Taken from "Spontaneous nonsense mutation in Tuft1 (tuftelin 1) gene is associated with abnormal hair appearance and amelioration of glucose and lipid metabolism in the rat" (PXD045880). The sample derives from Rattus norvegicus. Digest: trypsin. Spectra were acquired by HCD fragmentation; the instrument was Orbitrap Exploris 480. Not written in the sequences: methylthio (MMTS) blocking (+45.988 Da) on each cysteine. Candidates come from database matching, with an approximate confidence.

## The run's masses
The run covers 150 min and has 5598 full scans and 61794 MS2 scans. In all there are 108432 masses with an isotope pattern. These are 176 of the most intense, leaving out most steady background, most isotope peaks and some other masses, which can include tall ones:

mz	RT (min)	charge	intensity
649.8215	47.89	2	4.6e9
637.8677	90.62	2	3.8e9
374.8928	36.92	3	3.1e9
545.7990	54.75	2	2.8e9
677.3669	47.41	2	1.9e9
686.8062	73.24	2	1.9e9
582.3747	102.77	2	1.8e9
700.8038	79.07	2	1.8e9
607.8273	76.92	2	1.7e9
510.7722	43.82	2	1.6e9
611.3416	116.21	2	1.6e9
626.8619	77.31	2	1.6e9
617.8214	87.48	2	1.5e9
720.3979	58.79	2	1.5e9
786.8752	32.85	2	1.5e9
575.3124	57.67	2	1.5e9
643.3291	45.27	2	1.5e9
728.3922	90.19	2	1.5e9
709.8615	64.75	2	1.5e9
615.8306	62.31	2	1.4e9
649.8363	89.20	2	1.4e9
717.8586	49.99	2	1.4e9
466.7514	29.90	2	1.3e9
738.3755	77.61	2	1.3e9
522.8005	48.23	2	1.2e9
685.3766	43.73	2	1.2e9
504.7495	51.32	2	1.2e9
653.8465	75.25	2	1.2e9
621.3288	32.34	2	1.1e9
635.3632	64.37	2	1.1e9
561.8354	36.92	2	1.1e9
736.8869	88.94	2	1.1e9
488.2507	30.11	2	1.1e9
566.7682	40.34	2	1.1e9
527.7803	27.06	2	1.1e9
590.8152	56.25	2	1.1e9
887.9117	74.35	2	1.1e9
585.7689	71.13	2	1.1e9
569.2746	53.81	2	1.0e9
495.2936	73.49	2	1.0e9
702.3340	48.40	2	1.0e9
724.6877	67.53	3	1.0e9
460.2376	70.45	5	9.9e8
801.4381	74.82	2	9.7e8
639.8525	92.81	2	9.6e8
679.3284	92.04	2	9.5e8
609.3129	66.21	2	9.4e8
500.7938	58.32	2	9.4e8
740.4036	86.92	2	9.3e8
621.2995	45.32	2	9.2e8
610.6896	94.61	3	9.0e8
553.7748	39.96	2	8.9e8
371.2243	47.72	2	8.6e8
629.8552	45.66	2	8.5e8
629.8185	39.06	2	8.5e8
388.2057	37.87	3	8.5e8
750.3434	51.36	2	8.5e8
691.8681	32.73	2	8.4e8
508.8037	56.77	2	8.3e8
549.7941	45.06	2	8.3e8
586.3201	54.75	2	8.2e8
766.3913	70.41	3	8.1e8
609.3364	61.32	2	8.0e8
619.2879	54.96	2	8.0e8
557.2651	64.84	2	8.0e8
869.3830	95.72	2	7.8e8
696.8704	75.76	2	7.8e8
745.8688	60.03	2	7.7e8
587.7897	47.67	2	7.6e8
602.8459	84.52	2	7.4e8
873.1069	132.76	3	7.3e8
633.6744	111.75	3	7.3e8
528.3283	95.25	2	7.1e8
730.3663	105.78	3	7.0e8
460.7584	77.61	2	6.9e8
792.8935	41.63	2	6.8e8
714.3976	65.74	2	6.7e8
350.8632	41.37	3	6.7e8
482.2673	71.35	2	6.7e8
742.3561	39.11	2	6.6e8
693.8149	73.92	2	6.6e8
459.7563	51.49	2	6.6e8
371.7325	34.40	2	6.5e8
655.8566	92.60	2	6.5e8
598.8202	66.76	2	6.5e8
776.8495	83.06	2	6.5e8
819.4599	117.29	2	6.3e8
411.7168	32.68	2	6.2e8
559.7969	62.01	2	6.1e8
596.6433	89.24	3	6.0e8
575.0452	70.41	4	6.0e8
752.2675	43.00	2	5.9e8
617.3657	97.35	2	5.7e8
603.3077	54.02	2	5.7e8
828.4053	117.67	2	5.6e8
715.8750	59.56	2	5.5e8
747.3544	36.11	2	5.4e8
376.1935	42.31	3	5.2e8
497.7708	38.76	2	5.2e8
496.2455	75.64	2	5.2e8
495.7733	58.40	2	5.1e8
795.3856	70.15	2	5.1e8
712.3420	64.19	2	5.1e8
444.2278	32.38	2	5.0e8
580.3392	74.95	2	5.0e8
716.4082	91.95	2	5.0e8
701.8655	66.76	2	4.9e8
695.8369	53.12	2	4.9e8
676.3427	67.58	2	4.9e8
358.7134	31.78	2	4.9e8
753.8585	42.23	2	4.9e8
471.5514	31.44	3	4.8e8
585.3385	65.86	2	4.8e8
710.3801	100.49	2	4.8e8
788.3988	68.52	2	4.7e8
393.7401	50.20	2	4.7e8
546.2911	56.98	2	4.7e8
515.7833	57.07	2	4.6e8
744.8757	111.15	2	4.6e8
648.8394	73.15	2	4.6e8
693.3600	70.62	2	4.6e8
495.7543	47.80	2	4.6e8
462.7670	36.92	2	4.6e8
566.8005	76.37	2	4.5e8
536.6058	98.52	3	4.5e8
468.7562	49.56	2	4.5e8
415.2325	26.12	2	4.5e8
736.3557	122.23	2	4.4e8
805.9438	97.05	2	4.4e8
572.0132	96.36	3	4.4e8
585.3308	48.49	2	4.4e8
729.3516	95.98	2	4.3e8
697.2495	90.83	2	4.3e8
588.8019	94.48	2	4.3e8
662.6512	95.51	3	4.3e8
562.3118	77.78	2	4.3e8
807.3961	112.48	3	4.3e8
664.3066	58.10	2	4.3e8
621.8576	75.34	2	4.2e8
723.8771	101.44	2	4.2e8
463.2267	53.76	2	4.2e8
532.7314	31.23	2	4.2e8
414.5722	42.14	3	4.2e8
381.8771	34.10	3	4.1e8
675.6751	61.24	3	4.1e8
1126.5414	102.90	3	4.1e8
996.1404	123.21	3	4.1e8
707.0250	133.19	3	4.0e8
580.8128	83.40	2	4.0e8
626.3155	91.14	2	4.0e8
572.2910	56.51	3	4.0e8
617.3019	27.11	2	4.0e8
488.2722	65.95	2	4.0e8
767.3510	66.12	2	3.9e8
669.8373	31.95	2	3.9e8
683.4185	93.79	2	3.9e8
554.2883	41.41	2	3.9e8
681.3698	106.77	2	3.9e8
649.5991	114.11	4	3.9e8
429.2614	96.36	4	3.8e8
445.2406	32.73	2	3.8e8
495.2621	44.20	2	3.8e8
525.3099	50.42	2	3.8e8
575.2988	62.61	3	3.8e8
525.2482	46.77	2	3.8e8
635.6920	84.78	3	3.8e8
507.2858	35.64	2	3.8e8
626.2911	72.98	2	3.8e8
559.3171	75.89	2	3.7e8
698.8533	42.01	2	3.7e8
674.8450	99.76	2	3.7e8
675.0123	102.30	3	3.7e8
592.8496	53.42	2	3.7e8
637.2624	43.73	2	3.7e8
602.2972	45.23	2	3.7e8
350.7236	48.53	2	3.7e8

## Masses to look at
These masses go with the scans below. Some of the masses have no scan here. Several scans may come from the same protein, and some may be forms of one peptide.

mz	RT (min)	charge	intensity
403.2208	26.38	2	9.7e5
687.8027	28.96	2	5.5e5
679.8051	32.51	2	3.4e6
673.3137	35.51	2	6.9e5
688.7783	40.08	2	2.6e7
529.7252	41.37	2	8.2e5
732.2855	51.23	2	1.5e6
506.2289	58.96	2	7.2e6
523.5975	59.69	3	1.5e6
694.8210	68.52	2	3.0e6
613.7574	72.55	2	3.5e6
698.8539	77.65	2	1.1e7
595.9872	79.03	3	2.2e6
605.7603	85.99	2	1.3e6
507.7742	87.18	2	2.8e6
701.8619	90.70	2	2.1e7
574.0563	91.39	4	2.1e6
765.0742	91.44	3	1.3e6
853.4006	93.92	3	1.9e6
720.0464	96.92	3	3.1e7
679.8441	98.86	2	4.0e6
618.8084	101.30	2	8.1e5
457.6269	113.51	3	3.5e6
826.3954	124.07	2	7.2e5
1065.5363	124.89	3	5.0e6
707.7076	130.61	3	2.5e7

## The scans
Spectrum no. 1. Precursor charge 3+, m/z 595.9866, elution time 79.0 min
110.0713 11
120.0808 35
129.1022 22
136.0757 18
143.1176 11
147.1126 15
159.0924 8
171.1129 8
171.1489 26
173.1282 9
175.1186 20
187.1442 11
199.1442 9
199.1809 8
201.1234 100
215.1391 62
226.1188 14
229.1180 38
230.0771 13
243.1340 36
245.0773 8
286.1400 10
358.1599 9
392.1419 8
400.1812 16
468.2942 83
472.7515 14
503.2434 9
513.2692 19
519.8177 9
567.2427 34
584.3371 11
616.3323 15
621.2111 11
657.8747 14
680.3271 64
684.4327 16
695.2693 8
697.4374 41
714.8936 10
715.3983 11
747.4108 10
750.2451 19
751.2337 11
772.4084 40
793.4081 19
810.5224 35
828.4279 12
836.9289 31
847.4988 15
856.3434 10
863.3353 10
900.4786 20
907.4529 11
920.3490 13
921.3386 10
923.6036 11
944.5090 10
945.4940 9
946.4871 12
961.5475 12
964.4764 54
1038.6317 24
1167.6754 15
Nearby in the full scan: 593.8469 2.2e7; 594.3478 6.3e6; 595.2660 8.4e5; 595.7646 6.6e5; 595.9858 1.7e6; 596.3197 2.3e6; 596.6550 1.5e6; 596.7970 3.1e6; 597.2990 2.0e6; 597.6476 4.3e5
Suggested sequence: IEDNFEDIITKPPVR [99%]
From: Cytoplasmic dynein 1 light intermediate chain 1 (Dync1li1, Q9QXU8)
Peaks accounted for:
120.0808	imm. F
175.1186	y1
215.1391	a2
243.1340	b2
358.1599	b3
392.1419	internal FED
468.2942	y4
519.8177	y9++
584.3371	y10++
657.8747	y11++
697.4374	y6
714.8936	y12++
715.3983	y12++ iso1
772.4084	y13++
810.5224	y7
828.4279	y14-NH3++
836.9289	y14++
863.3353	b7
923.6036	y8
1038.6317	y9
1167.6754	y10
Likely also present: DIGNIISDAM[Oxidation]K/2 at m/z 596.80, with y1 147.1126, b2 229.1180, b3 286.1400, b4 400.1812, b5 513.2692, y5 567.2427, y6 680.3271, y7 793.4081, y8 907.4529, y9 964.4764

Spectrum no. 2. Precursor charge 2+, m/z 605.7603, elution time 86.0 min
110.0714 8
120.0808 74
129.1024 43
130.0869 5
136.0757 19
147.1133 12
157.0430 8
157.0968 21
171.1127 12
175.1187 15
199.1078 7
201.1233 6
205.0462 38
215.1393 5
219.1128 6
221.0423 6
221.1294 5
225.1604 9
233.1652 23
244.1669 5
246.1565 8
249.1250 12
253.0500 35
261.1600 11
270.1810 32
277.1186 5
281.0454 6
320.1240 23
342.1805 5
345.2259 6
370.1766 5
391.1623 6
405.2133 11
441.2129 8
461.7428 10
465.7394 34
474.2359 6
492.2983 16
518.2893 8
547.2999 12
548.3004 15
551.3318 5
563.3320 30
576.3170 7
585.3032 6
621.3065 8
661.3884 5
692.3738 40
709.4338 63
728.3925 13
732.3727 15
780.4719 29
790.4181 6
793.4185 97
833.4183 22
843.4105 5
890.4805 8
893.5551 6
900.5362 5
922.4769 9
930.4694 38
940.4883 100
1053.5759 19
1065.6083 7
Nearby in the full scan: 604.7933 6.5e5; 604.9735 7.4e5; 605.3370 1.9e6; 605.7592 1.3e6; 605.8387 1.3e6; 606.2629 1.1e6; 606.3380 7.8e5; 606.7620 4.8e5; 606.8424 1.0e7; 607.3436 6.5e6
Suggested sequence: CMPTFQFYK [99%]
From: Thioredoxin (Txn, P11232)
Peaks accounted for:
120.0808	imm. F
129.1024	y1-H2O
130.0869	y1-NH3
136.0757	imm. Y
147.1133	y1
253.0500	a2
281.0454	b2
465.7394	y7++
474.2359	internal PTFQ
585.3032	y4
621.3065	internal PTFQF
732.3727	y5
833.4183	y6
930.4694	y7
Likely also present: GVIFTEAFVAR/2 at m/z 605.34, with b2 157.0968, y1 175.1187, y2 246.1565, b3 270.1810, y3 345.2259, y5 563.3320, y6 692.3738, y7 793.4185, y8 940.4883, y9 1053.5759

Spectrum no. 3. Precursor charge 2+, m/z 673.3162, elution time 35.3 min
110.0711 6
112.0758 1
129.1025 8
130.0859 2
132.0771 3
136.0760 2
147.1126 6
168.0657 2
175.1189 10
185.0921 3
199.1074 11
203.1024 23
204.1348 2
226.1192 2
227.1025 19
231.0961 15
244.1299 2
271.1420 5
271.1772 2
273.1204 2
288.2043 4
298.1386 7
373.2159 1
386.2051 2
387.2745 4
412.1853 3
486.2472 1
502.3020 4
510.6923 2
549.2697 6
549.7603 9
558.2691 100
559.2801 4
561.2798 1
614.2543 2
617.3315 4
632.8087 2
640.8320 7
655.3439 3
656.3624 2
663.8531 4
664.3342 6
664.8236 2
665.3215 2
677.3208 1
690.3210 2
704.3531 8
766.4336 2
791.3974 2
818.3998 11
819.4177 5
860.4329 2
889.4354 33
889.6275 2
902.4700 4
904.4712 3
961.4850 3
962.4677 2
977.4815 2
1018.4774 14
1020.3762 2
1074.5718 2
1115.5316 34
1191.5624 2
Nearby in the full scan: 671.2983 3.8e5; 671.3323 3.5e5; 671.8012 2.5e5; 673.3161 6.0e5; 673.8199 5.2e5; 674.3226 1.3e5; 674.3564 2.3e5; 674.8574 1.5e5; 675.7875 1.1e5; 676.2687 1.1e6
Suggested sequence: TEPEANSDDVIR [99%]
From: Coagulation factor X (F10, Q63207)
Peaks accounted for:
175.1189	y1
199.1074	internal EP-CO
203.1024	a2
227.1025	internal EP
231.0961	b2
271.1772	y2-NH3
273.1204	internal ANS
288.2043	y2
298.1386	internal PEA
387.2745	y3
412.1853	internal PEAN
502.3020	y4
549.2697	y10-H2O++
549.7603	y10-NH3++
558.2691	y10++
617.3315	y5
704.3531	y6
818.3998	y7
889.4354	y8
1018.4774	y9
1115.5316	y10

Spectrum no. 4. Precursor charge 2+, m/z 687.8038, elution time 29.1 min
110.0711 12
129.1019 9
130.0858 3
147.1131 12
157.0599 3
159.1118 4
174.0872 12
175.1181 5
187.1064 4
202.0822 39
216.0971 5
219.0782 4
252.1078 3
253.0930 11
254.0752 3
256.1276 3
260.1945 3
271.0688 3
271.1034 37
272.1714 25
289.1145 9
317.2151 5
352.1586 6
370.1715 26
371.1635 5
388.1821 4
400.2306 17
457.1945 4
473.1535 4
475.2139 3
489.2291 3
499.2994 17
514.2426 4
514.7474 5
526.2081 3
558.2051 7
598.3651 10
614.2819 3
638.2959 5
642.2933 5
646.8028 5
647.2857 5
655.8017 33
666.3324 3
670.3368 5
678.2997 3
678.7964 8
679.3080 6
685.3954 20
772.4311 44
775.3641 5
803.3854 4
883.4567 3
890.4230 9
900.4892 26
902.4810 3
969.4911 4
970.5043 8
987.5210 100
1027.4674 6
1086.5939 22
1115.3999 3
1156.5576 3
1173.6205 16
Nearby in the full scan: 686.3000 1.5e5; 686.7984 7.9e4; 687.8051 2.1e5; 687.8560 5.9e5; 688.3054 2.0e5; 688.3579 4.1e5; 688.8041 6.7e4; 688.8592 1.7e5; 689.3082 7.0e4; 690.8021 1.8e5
Suggested sequence: M[Oxidation]AEHSHCSLGLK [90%]
From: Acyl-coenzyme A synthetase ACSM2, mitochondrial (Acsm2, O70490)
Peaks accounted for:
110.0711	imm. H
129.1019	y1-H2O
130.0858	y1-NH3
147.1131	y1
219.0782	b2
260.1945	y2
317.2151	y3
473.1535	b8++
514.2426	y9++
514.7474	y9++ iso1
558.2051	b10++
614.2819	y11++
655.8017	precursor-CH4SO++
666.3324	y6
678.7964	precursor-H2O++
803.3854	y7
890.4230	y8
1027.4674	y9
1115.3999	b10
Likely also present: NSSVSQSSVVQPR/2 at m/z 687.86, with y1 175.1181, b2 202.0822, y2 272.1714, b3 289.1145, b4 388.1821, y3 400.2306, b5 475.2139, y4 499.2994, y5 598.3651, y6 685.3954, y7 772.4311, y8 900.4892, y9 987.5210, y10 1086.5939, y11 1173.6205

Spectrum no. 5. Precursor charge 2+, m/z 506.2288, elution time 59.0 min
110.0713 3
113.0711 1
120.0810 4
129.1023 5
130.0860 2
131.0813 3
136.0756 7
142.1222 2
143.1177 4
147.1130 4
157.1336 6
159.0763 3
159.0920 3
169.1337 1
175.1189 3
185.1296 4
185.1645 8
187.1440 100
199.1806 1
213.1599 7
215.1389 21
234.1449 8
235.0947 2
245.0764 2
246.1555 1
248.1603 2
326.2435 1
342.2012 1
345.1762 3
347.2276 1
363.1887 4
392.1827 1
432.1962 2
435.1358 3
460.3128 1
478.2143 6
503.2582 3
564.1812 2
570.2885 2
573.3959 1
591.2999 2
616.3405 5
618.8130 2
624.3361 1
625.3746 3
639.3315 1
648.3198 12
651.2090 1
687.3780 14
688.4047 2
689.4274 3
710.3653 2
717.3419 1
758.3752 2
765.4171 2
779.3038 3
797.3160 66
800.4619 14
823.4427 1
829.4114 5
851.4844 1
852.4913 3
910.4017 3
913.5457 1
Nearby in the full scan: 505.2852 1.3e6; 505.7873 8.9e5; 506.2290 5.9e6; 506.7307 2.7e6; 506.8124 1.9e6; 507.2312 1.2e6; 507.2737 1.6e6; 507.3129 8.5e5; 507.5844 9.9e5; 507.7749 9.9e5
Suggested sequence: TLCGLDESK [99%]
From: Lon protease homolog, mitochondrial (Lonp1, Q924S5)
Peaks accounted for:
129.1023	y1-H2O
130.0860	y1-NH3
147.1130	y1
187.1440	a2
215.1389	b2
234.1449	y2
245.0764	internal DE
345.1762	y3-H2O
363.1887	y3
435.1358	internal CGLD
478.2143	y4
591.2999	y5
648.3198	y6
779.3038	y7-H2O
797.3160	y7
910.4017	y8

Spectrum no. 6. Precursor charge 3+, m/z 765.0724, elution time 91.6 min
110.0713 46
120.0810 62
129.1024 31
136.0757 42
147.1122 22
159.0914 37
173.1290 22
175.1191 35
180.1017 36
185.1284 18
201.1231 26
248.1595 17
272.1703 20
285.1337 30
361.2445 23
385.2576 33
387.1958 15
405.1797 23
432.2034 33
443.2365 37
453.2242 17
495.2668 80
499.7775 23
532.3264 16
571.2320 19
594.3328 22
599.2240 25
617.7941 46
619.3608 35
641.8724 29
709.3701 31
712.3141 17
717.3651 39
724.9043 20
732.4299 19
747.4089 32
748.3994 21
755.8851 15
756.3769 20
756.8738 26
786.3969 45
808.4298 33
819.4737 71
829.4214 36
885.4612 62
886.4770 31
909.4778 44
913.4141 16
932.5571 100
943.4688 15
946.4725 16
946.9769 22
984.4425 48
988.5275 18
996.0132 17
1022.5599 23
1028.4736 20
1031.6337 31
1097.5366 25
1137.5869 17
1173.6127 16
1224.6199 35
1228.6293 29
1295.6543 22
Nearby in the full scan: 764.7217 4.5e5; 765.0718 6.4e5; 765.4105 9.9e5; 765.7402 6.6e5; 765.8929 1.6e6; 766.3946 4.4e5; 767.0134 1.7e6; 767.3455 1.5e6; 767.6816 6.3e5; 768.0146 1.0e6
Suggested sequence: FHSVPAFVLASDLTVDVPGHGK [99%]
From: trans-L-3-hydroxyproline dehydratase (L3hypdh, A6HC29)
Peaks accounted for:
110.0713	imm. H
120.0810	imm. F
129.1024	y1-H2O
147.1122	y1
285.1337	b2
443.2365	b8++
453.2242	b4-H2O
495.2668	y5
499.7775	b9++
594.3328	y6
786.3969	b7
808.4298	y8
885.4612	b8
909.4778	y9
1022.5599	y10
1137.5869	y11
1224.6199	y12
1295.6543	y13

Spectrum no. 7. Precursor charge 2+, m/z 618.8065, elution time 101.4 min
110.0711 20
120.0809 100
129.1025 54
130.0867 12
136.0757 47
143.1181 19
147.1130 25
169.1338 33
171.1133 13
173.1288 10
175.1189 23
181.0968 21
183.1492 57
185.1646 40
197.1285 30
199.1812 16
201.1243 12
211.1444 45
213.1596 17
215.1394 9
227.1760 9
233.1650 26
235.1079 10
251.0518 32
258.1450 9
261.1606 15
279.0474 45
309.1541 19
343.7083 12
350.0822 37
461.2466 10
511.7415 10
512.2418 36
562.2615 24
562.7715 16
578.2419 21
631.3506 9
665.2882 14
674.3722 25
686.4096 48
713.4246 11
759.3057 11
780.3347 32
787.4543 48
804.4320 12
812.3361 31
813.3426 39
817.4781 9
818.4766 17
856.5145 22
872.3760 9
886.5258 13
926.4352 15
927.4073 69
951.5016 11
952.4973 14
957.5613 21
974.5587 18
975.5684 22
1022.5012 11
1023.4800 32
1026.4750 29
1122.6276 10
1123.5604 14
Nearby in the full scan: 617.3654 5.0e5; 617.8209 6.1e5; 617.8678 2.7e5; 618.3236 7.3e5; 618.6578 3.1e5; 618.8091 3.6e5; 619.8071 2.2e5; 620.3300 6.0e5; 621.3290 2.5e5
Suggested sequence: IPVFCIDVER [90%]
From: Sorting nexin 14 (Snx14, A0A8I6AT69)
Peaks accounted for:
120.0809	imm. F
175.1189	y1
183.1492	a2
211.1444	b2
562.2615	y9++
780.3347	y6
927.4073	y7
1026.4750	y8
Likely also present: CEAVIADILDK/2 at m/z 618.30, with y1 147.1130, b2 279.0474, b3 350.0822, y6 674.3722, y7 787.4543, y8 886.5258, y9 957.5613

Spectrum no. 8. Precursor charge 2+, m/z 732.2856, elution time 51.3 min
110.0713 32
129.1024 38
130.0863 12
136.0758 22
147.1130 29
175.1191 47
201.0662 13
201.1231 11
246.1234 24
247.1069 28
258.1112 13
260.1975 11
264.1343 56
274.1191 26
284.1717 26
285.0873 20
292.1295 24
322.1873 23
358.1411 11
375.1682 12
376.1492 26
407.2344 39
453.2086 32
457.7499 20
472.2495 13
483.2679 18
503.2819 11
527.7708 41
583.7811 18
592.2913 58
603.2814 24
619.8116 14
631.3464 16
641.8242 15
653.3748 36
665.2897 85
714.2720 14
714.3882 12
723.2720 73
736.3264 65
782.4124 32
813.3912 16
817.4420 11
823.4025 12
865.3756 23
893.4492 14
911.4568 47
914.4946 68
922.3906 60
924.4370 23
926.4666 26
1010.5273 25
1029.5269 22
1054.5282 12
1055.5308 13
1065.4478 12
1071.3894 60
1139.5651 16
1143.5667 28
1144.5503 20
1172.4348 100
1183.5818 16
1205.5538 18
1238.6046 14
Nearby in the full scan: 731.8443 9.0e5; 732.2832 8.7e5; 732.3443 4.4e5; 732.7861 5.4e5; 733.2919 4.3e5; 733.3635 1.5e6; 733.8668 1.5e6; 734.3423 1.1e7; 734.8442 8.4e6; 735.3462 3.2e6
Suggested sequence: QYTCGEAPDYDR [99%]
From: Glutathione S-transferase Mu 5 (Gstm5, Q9Z1B2)
Peaks accounted for:
136.0758	imm. Y
175.1191	y1
264.1343	a2
274.1191	b2-H2O
292.1295	b2
375.1682	b3-H2O
376.1492	b3-NH3
453.2086	y3
665.2897	y5
723.2720	precursor-H2O++
736.3264	y6
865.3756	y7
922.3906	y8
1071.3894	y9
1172.4348	y10

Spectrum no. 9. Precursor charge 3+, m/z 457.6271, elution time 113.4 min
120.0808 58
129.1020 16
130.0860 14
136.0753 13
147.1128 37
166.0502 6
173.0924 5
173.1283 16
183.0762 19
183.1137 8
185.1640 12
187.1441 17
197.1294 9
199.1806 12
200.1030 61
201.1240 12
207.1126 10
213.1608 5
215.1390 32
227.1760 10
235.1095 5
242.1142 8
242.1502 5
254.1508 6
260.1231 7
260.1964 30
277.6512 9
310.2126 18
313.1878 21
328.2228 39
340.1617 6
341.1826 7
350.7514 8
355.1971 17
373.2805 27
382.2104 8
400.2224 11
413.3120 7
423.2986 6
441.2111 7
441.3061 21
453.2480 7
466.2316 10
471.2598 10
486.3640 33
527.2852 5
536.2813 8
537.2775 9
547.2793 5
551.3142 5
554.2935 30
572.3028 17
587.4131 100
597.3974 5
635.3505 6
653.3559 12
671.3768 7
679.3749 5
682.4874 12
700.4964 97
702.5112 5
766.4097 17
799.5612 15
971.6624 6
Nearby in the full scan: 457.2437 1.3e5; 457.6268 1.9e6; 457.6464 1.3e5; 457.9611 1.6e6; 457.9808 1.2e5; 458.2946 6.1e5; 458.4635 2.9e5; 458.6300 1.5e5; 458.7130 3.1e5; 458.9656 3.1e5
Suggested sequence: AQLSATVLTLLIK [99%]
From: Lon protease homolog, mitochondrial (Lonp1, Q924S5)
Peaks accounted for:
129.1020	y1-H2O
130.0860	y1-NH3
147.1128	y1
173.0924	internal AT
173.1283	internal LS-CO
183.0762	b2-NH3
183.1137	internal LS-H2O
185.1640	internal VL-CO
187.1441	y3++
197.1294	internal LT-H2O
199.1806	internal LL-CO
200.1030	b2
201.1240	internal LS
213.1608	internal VL
215.1390	internal LT
227.1760	internal LL
242.1142	internal SAT-H2O
242.1502	internal QL
260.1231	internal SAT
260.1964	y2
310.2126	internal LTL-H2O
313.1878	b3
328.2228	internal LTL
350.7514	y6++
373.2805	y3
382.2104	b4-H2O
400.2224	b4
441.3061	internal LTLL
453.2480	b5-H2O
471.2598	b5
486.3640	y4
554.2935	b6-H2O
572.3028	b6
587.4131	y5
653.3559	b7-H2O
671.3768	b7
682.4874	y6-H2O
700.4964	y6
799.5612	y7

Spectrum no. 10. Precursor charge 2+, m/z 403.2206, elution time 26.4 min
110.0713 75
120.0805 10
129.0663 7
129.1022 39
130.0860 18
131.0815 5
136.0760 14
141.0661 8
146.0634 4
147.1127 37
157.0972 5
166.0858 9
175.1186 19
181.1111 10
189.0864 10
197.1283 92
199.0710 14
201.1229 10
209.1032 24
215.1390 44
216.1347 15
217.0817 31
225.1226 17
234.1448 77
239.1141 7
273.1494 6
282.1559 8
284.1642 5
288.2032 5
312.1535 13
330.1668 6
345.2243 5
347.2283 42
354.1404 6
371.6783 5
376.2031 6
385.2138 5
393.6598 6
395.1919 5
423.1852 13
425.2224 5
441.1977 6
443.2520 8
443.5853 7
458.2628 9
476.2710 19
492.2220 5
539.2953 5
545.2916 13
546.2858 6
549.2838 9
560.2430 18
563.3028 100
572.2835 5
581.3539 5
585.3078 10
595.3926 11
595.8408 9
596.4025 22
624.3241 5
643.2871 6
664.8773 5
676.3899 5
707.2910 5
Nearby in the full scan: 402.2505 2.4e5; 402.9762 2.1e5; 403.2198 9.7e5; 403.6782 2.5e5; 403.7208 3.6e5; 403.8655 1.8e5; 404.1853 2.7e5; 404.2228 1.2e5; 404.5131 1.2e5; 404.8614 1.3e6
Suggested sequence: ELSEISK [99%]
From: Acyl-coenzyme A synthetase ACSM2, mitochondrial (Acsm2, O70490)
Peaks accounted for:
129.1022	y1-H2O
130.0860	y1-NH3
147.1127	y1
189.0864	internal SE-CO
199.0710	internal SE-H2O
201.1229	internal LS
215.1390	a2
216.1347	y2-H2O
217.0817	internal SE
225.1226	b2-H2O
234.1448	y2
273.1494	y5-H2O++
282.1559	y5++
312.1535	b3-H2O
330.1668	b3
347.2283	y3
441.1977	b4-H2O
443.2520	internal LSEI
458.2628	y4-H2O
476.2710	y4
545.2916	y5-H2O
563.3028	y5
676.3899	y6

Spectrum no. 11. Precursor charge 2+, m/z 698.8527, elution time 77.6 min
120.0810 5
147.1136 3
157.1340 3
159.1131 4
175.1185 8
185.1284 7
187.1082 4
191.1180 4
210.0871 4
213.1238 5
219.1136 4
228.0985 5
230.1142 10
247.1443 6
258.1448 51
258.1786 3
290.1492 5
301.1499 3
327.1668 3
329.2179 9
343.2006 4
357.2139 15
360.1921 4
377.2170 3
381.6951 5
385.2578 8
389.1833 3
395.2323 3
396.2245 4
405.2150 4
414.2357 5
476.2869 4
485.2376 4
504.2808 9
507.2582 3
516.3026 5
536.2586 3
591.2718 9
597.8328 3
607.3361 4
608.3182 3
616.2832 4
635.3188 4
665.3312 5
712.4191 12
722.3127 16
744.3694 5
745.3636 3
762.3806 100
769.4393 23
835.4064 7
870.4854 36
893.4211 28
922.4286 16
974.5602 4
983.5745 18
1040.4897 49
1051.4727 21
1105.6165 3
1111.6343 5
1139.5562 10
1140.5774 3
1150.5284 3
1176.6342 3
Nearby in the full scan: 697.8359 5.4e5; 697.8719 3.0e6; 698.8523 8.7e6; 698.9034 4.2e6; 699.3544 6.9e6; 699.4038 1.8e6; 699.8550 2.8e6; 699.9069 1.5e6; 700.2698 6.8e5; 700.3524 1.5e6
Suggested sequence: SGLVFMPGTTQMK [99%]
From: Acyl-coenzyme A synthetase ACSM2, mitochondrial (Acsm2, O70490)
Peaks accounted for:
120.0810	imm. F
147.1136	y1
230.1142	internal TQ
247.1443	internal VF
258.1448	b3
329.2179	a4
357.2139	b4
381.6951	y7++
389.1833	y3-NH3
476.2869	a5
485.2376	internal PGTTQ
504.2808	b5
507.2582	y4
591.2718	y5-NH3
635.3188	b6
665.3312	y6
744.3694	y7-H2O
745.3636	y7-NH3
762.3806	y7
893.4211	y8
1040.4897	y9
1139.5562	y10
Likely also present: LATQLTGPVMPIR/2 at m/z 698.90, with y1 175.1185, b2 185.1284, y3 385.2578, b4 414.2357, y6 712.4191, y7 769.4393, y8 870.4854, y9 983.5745, y10 1111.6343

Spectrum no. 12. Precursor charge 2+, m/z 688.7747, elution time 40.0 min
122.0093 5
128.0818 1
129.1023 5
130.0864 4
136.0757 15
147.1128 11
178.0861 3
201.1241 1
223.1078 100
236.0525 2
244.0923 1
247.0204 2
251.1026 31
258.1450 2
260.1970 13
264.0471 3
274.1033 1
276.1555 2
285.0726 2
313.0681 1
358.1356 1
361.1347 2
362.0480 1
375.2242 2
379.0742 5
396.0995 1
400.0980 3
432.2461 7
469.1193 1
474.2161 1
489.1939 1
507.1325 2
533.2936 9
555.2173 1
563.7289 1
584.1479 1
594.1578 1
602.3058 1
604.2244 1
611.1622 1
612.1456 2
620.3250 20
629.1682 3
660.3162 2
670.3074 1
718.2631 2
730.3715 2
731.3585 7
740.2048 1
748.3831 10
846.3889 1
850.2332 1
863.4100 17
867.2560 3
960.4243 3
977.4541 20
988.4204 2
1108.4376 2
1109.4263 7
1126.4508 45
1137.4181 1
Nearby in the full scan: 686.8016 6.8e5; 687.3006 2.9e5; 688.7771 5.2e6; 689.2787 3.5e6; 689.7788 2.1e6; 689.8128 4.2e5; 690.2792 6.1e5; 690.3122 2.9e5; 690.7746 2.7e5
Suggested sequence: SYCNDQSTGDIK [99%]
From: Hypoxanthine-guanine phosphoribosyltransferase (Hprt1, P27605)
Peaks accounted for:
129.1023	y1-H2O
130.0864	y1-NH3
136.0757	imm. Y
147.1128	y1
223.1078	a2
236.0525	internal CN-CO
244.0923	internal DQ
251.1026	b2
260.1970	y2
264.0471	internal CN
274.1033	internal TGD
285.0726	internal YC-CO
313.0681	internal YC
358.1356	internal NDQ
361.1347	internal STGD
375.2242	y3
379.0742	internal CND
400.0980	b3
432.2461	y4
507.1325	internal CNDQ
533.2936	y5
555.2173	y10-NH3++
563.7289	y10++
611.1622	b5-H2O
612.1456	b5-NH3
620.3250	y6
629.1682	b5
730.3715	y7-H2O
731.3585	y7-NH3
740.2048	b6-NH3
748.3831	y7
846.3889	y8-NH3
863.4100	y8
960.4243	y9-NH3
977.4541	y9
1108.4376	y10-H2O
1109.4263	y10-NH3
1126.4508	y10

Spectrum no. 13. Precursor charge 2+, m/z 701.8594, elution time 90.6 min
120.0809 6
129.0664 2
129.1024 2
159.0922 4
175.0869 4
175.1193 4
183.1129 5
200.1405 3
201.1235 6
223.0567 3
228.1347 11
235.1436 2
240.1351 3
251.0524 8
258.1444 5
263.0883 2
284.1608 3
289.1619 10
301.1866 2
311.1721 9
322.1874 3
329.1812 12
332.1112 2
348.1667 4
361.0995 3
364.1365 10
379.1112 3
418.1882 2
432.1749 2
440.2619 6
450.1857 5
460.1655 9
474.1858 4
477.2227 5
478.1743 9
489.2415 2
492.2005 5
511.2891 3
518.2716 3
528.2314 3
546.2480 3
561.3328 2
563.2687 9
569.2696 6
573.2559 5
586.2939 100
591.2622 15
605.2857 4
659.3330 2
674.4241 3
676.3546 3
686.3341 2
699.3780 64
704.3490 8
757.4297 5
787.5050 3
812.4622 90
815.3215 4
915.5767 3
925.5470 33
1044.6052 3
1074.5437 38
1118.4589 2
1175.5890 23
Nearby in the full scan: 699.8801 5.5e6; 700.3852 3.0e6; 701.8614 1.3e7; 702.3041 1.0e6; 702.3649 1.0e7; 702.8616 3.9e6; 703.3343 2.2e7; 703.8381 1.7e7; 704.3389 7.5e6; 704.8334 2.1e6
Suggested sequence: AGVTCIILPAENR [90%]
From: Lon protease homolog, mitochondrial (Lonp1, Q924S5)
Peaks accounted for:
129.0664	b2
175.1193	y1
183.1129	internal VT-H2O
200.1405	a3
201.1235	internal VT
223.0567	internal TC-CO
228.1347	b3
240.1351	internal GVT-H2O
251.0524	internal TC
258.1444	internal GVT
263.0883	internal CI
289.1619	y2
301.1866	a4
311.1721	b4-H2O
329.1812	b4
364.1365	internal TCI
450.1857	a5
460.1655	b5-H2O
477.2227	internal TCII
478.1743	b5
489.2415	y4
563.2687	a6
569.2696	y5-NH3
573.2559	b6-H2O
586.2939	y5
591.2622	b6
676.3546	a7
686.3341	b7-H2O
699.3780	y6
704.3490	b7
812.4622	y7
925.5470	y8
1074.5437	y9
1175.5890	y10

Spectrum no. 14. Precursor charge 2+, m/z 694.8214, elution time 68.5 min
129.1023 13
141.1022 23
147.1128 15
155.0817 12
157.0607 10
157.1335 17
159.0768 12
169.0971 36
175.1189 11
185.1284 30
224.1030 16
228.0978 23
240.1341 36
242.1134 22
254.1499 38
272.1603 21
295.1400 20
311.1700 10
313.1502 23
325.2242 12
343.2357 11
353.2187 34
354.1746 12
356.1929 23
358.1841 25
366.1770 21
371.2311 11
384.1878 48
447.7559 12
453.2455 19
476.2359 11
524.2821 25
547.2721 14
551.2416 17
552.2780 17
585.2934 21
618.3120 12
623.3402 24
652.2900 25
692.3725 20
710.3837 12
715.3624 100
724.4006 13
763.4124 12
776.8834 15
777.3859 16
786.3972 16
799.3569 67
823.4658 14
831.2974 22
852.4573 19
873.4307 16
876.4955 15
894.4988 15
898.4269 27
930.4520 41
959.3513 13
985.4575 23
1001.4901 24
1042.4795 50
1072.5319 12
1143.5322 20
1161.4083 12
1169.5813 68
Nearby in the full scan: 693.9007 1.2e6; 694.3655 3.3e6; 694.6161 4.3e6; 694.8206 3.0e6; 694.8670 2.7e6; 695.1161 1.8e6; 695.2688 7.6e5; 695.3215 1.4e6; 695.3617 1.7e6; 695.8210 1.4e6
Suggested sequence: SSATGSVFTGCAVR [99%]
From: trans-L-3-hydroxyproline dehydratase (L3hypdh, A6HC29)
Peaks accounted for:
157.0607	b2-H2O
175.1189	y1
228.0978	b3-H2O
551.2416	y5
652.2900	y6
799.3569	y7
898.4269	y8
985.4575	y9
1042.4795	y10
1143.5322	y11

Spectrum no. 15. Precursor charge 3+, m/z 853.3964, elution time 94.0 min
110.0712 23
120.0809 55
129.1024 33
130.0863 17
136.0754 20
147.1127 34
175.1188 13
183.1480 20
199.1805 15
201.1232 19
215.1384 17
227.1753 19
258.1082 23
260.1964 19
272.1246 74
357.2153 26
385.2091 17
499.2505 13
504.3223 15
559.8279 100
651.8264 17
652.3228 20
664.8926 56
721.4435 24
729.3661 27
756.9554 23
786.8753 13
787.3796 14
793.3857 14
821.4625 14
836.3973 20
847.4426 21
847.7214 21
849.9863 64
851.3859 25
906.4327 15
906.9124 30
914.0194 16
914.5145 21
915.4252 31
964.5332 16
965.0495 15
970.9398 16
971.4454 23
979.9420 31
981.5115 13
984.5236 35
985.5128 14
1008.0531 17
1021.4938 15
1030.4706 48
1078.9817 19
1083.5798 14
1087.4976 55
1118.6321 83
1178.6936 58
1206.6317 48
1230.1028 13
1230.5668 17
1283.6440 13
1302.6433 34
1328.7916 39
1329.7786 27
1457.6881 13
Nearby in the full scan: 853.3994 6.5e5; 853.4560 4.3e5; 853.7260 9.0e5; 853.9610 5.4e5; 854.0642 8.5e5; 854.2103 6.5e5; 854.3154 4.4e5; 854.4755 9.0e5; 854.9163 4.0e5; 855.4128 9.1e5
Suggested sequence: VGDLNTEQEDGGEMVHEVDMIIK [99%]
From: Coagulation factor X (F10, Q63207)
Peaks accounted for:
110.0712	imm. H
129.1024	a2
130.0863	y1-NH3
147.1127	y1
260.1964	y2
272.1246	b3
357.2153	a4
385.2091	b4
499.2505	b5
504.3223	y4
729.3661	y13++
786.8753	y14++
787.3796	y14++ iso1
847.4426	y7
847.7214	precursor-NH3+++
851.3859	y15++
906.4327	y16-H2O++
906.9124	y16-NH3++
915.4252	y16++
970.9398	y17-H2O++
971.4454	y17-NH3++
979.9420	y17++
984.5236	y8
1030.4706	y18++
1078.9817	y19-NH3++
1083.5798	y9
1087.4976	y19++
1457.6881	y13

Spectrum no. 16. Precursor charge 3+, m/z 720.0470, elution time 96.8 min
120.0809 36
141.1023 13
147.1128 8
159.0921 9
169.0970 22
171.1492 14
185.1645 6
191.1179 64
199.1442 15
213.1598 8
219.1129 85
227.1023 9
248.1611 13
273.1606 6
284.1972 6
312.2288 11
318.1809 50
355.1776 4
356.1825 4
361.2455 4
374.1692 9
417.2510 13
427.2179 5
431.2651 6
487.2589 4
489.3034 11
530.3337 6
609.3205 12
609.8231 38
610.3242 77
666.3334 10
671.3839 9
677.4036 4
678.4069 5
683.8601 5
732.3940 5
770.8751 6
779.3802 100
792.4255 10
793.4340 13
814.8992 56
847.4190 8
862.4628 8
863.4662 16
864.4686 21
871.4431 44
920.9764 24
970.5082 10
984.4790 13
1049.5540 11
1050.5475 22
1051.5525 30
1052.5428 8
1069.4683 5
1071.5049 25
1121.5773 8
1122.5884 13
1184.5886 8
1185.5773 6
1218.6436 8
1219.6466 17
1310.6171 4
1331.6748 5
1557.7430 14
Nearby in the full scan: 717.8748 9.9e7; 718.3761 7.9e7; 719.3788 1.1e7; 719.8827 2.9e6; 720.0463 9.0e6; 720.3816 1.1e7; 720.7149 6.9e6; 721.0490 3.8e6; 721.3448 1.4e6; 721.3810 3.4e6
Suggested sequence: AFVVLAPEFLSHDQDQLTK [99%]
From: Acyl-coenzyme A synthetase ACSM2, mitochondrial (Acsm2, O70490)
Peaks accounted for:
120.0809	imm. F
141.1023	internal AP-CO
147.1128	y1
169.0970	internal AP
171.1492	internal VV-CO
185.1645	internal VL-CO
191.1179	a2
199.1442	internal VV
213.1598	internal VL
219.1129	b2
227.1023	internal PE
248.1611	y2
284.1972	internal VLA
312.2288	internal VVL
318.1809	b3
361.2455	y3
374.1692	internal PEF
417.2510	b4
487.2589	internal PEFL
489.3034	y4
530.3337	b5
666.3334	y11++
732.3940	y6
770.8751	y13-NH3++
779.3802	y13++
814.8992	y14++
847.4190	y7
871.4431	y15++
920.9764	y16++
970.5082	y17++
984.4790	y8
1071.5049	y9
1184.5886	y10
1331.6748	y11
1557.7430	y13

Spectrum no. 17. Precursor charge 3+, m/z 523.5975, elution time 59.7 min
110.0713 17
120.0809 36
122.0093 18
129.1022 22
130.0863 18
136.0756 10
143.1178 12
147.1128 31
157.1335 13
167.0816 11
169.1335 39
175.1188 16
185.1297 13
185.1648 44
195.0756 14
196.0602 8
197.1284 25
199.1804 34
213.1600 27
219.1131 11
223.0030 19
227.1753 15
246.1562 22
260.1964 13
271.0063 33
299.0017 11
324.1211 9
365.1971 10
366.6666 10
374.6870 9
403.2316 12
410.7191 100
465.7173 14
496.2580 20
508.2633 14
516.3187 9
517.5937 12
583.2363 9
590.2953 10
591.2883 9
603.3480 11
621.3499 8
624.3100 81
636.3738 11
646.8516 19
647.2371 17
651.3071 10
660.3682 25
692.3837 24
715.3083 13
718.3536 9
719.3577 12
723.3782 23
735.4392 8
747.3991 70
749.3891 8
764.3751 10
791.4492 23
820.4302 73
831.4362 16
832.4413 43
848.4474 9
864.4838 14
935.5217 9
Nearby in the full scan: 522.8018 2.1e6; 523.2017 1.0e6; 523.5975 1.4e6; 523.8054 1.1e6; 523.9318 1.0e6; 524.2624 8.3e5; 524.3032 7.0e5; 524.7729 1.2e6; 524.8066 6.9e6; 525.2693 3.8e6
Suggested sequence: EM[Oxidation]GGHHIVALCVLK [99%]
From: Hypoxanthine-guanine phosphoribosyltransferase (Hprt1, P27605)
Peaks accounted for:
110.0713	imm. H
129.1022	y1-H2O
130.0863	y1-NH3
147.1128	y1
260.1964	y2
324.1211	b6-H2O++
465.7173	b9-H2O++
508.2633	y4
517.5937	precursor-H2O+++
621.3499	y5
646.8516	y12++
647.2371	b6-H2O
692.3837	y6
791.4492	y7
Likely also present: CCSGSLVER/2 at m/z 523.20, with y1 175.1188, b2 299.0017, y3 403.2316, y5 603.3480, y6 660.3682, y7 747.3991

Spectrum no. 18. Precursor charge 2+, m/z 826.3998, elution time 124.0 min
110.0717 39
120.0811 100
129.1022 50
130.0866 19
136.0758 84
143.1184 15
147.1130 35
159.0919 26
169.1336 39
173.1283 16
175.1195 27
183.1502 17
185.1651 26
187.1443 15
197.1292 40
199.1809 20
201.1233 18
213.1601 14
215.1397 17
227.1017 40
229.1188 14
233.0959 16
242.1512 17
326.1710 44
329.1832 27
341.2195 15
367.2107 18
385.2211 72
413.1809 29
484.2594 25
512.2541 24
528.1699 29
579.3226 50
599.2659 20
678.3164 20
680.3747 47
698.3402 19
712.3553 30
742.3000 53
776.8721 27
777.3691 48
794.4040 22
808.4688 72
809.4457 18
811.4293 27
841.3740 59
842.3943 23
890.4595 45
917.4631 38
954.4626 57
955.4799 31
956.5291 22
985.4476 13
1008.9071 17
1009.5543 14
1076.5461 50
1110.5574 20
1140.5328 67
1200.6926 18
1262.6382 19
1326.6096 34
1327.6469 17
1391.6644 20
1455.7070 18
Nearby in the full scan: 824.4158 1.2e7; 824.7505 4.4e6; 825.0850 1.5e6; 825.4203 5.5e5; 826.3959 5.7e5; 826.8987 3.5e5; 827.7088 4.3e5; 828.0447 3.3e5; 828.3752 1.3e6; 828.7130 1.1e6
Suggested sequence: VPEWWLVTLGCM[Oxidation]R [99%]
From: Acyl-coenzyme A synthetase ACSM2, mitochondrial (Acsm2, O70490)
Peaks accounted for:
159.0919	imm. W
169.1336	a2
175.1195	y1
197.1292	b2
326.1710	b3
413.1809	internal PEW
484.2594	a4
512.2541	b4
528.1699	y4
599.2659	internal PEWW
698.3402	b5
742.3000	y6
776.8721	y12++
777.3691	y12++ iso1
811.4293	b6
841.3740	y7
890.4595	y8-CH4SO
954.4626	y8
1076.5461	y9-CH4SO
1140.5328	y9
1326.6096	y10
1391.6644	y11-CH4SO

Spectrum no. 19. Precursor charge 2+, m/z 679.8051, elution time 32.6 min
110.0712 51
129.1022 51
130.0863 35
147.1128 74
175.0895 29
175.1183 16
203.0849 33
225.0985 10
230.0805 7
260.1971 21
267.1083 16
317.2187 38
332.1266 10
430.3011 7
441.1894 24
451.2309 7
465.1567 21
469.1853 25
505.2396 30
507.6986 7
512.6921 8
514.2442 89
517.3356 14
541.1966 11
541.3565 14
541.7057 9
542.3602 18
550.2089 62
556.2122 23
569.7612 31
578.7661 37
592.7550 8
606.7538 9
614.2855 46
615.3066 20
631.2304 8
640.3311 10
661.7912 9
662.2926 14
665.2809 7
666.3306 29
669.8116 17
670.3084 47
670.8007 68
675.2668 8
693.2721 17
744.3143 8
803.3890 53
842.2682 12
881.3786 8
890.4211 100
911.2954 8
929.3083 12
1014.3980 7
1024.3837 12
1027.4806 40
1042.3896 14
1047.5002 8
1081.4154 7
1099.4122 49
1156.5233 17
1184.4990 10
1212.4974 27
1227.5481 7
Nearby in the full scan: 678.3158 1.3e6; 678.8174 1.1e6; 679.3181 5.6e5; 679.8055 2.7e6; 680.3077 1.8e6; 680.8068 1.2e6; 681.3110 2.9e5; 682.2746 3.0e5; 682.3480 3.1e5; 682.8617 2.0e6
Relative to scan 4, this peptide measures about 16.00 Da lighter. The peaks in common include that scan's y2, y3, y6, y7, y8, y9, y9++ and y11++. Moved by the same mass, divided by the ion's charge: scan 4's b2 to 203.0849, b8++ to 465.1567, b10 to 1099.4122, b10++ to 550.2089.
Suggested sequence: MAEHSHCSLGLK [99%]
From: Acyl-coenzyme A synthetase ACSM2, mitochondrial (Acsm2, O70490)
Peaks accounted for:
110.0712	imm. H
129.1022	y1-H2O
130.0863	y1-NH3
147.1128	y1
175.0895	a2
203.0849	b2
225.0985	internal HS
260.1971	y2
267.1083	internal EH
317.2187	y3
332.1266	b3
430.3011	y4
441.1894	a4
465.1567	b8++
469.1853	b4
505.2396	y9-H2O++
512.6921	b9-H2O++
514.2442	y9++
517.3356	y5
550.2089	b10++
569.7612	y10-H2O++
578.7661	y10++
606.7538	b11++
614.2855	y11++
665.2809	a6
666.3306	y6
670.8007	precursor-H2O++
675.2668	b6-H2O
693.2721	b6
803.3890	y7
842.2682	b7
890.4211	y8
911.2954	b8-H2O
929.3083	b8
1014.3980	a9
1024.3837	b9-H2O
1027.4806	y9
1042.3896	b9
1099.4122	b10
1156.5233	y10
1184.4990	a11
1212.4974	b11

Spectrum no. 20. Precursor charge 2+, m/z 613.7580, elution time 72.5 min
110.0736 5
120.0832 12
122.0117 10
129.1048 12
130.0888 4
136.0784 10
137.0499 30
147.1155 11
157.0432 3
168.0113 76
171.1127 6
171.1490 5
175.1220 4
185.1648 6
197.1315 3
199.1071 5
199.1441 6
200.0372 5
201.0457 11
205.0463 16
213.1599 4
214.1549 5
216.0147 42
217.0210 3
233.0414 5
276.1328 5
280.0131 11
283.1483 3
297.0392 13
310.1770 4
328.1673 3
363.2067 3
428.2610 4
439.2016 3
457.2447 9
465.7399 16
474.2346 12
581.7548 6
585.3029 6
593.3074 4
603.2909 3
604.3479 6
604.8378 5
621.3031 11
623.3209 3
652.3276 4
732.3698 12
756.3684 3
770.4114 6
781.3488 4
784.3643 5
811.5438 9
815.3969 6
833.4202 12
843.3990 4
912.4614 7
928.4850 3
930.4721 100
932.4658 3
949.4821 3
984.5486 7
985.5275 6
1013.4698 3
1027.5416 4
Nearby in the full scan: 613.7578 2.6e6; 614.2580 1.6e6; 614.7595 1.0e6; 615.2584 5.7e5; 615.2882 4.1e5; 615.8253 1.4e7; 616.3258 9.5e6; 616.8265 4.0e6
Relative to scan 2, the neutral mass is about 16.00 Da heavier. The peaks in common include scan 2's y1, y4, y5, y6, y7 and y7++. Shifted by that mass: that scan's b2 to 297.0392.
Suggested sequence: CM[Oxidation]PTFQFYK [99%]
From: Thioredoxin (Txn, P11232)
Peaks accounted for:
120.0832	imm. F
130.0888	y1-NH3
147.1155	y1
233.0414	b2-CH4SO
297.0392	b2
310.1770	y2
457.2447	y3
465.7399	y7++
474.2346	internal PTFQ
581.7548	precursor-CH4SO++
585.3029	y4
621.3031	internal PTFQF
732.3698	y5
784.3643	internal PTFQFY
833.4202	y6
912.4614	y7-H2O
930.4721	y7

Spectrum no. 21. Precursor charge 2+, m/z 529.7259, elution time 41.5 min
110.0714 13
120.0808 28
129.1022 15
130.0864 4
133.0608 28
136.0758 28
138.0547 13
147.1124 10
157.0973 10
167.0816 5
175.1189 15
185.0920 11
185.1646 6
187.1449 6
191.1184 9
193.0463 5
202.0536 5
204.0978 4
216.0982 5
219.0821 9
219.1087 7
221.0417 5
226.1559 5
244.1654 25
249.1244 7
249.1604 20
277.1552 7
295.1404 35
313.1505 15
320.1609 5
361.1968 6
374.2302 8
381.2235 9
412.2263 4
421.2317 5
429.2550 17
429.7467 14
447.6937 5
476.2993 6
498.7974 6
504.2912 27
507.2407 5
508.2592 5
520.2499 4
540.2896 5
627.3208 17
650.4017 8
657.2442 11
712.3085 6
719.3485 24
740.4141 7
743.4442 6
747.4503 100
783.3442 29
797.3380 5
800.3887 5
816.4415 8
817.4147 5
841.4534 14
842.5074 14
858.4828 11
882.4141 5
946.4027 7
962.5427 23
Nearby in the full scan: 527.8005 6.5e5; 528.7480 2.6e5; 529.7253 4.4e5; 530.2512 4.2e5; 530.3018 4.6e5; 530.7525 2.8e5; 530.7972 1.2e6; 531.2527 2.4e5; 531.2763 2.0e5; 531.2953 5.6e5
Suggested sequence: CAADHLPTAN [90%]
From: Formylglycine-generating enzyme (Sumf1, A6IBK9)
Peaks accounted for:
110.0714	imm. H
133.0608	y1
193.0463	a2
204.0978	y2
221.0417	b2
657.2442	b6

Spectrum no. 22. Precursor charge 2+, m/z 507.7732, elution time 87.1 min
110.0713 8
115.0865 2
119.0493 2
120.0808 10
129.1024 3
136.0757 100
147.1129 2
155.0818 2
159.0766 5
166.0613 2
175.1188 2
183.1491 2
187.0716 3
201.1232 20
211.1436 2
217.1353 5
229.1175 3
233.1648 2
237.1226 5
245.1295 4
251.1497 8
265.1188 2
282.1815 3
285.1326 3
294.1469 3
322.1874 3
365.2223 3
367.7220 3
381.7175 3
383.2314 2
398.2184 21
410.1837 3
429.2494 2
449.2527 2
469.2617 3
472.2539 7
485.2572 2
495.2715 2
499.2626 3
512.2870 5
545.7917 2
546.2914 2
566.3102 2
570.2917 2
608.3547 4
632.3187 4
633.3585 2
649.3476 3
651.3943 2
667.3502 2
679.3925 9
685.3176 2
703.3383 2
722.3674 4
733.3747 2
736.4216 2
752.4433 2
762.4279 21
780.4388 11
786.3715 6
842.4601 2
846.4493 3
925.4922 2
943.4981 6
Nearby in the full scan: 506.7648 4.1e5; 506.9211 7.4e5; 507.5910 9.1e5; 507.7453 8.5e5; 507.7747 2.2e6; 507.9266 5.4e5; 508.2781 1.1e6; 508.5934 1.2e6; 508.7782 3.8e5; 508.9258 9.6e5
Suggested sequence: ATQKTYFR [99%]
From: Secreted frizzled-related protein 3 (Frzb, A6HMM9)
Peaks accounted for:
120.0808	imm. F
136.0757	imm. Y
155.0818	b2-H2O
175.1188	y1
237.1226	internal TY-CO
265.1188	internal TY
322.1874	y2
429.2494	b4
472.2539	y7++
485.2572	y3
499.2626	precursor-NH3++
512.2870	b5-H2O
842.4601	y6
925.4922	y7-H2O
943.4981	y7

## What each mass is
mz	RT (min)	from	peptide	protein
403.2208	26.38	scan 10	ELSEISK	Acsm2
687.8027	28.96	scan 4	M[Oxidation]AEHSHCSLGLK	Acsm2
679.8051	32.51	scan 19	MAEHSHCSLGLK	Acsm2
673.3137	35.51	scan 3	TEPEANSDDVIR	F10
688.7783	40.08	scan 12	SYCNDQSTGDIK	Hprt1
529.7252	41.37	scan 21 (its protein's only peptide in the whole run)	CAADHLPTAN	Sumf1 (rests on one peptide)
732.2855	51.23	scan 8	QYTCGEAPDYDR	Gstm5
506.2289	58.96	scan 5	TLCGLDESK	Lonp1
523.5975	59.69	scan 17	EM[Oxidation]GGHHIVALCVLK	Hprt1
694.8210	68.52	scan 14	SSATGSVFTGCAVR	L3hypdh
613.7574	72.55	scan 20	CM[Oxidation]PTFQFYK	Txn
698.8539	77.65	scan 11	SGLVFMPGTTQMK	Acsm2
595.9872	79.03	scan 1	IEDNFEDIITKPPVR	Dync1li1
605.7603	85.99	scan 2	CMPTFQFYK	Txn
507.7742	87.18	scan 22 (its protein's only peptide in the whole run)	ATQKTYFR	Frzb (rests on one peptide)
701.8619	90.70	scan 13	AGVTCIILPAENR	Lonp1
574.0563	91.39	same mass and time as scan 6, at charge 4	FHSVPAFVLASDLTVDVPGHGK	L3hypdh
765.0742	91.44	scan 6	FHSVPAFVLASDLTVDVPGHGK	L3hypdh
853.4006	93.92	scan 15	VGDLNTEQEDGGEMVHEVDMIIK	F10
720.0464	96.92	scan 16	AFVVLAPEFLSHDQDQLTK	Acsm2
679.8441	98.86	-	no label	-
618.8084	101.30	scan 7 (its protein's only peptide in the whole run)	IPVFCIDVER	Snx14 (rests on one peptide)
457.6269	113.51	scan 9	AQLSATVLTLLIK	Lonp1
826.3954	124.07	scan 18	VPEWWLVTLGCM[Oxidation]R	Acsm2
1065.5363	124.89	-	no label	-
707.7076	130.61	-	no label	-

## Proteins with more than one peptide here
- Scans 3 and 15: 2 peptides of Coagulation factor X (F10, Q63207). These scans cover residues 220-231 and 286-308 of its 482 residues.
- Scans 4, 10, 11, 16, 18 and 19: 5 peptides of Acyl-coenzyme A synthetase ACSM2, mitochondrial (Acsm2, O70490). These scans cover residues 85-91, 116-141, 230-241 and 507-525 of its 572 residues.
- Scans 5, 9 and 13: 3 peptides of Lon protease homolog, mitochondrial (Lonp1, Q924S5). These scans cover residues 670-691 and 895-907 of its 950 residues.
- Scans 6 and 14: 2 peptides of trans-L-3-hydroxyproline dehydratase (L3hypdh, A6HC29). These scans cover residues 159-180 and 300-313 of its 354 residues.
- Scans 12 and 17: 2 peptides of Hypoxanthine-guanine phosphoribosyltransferase (Hprt1, P27605). These scans cover residues 56-69 and 104-115 of its 218 residues.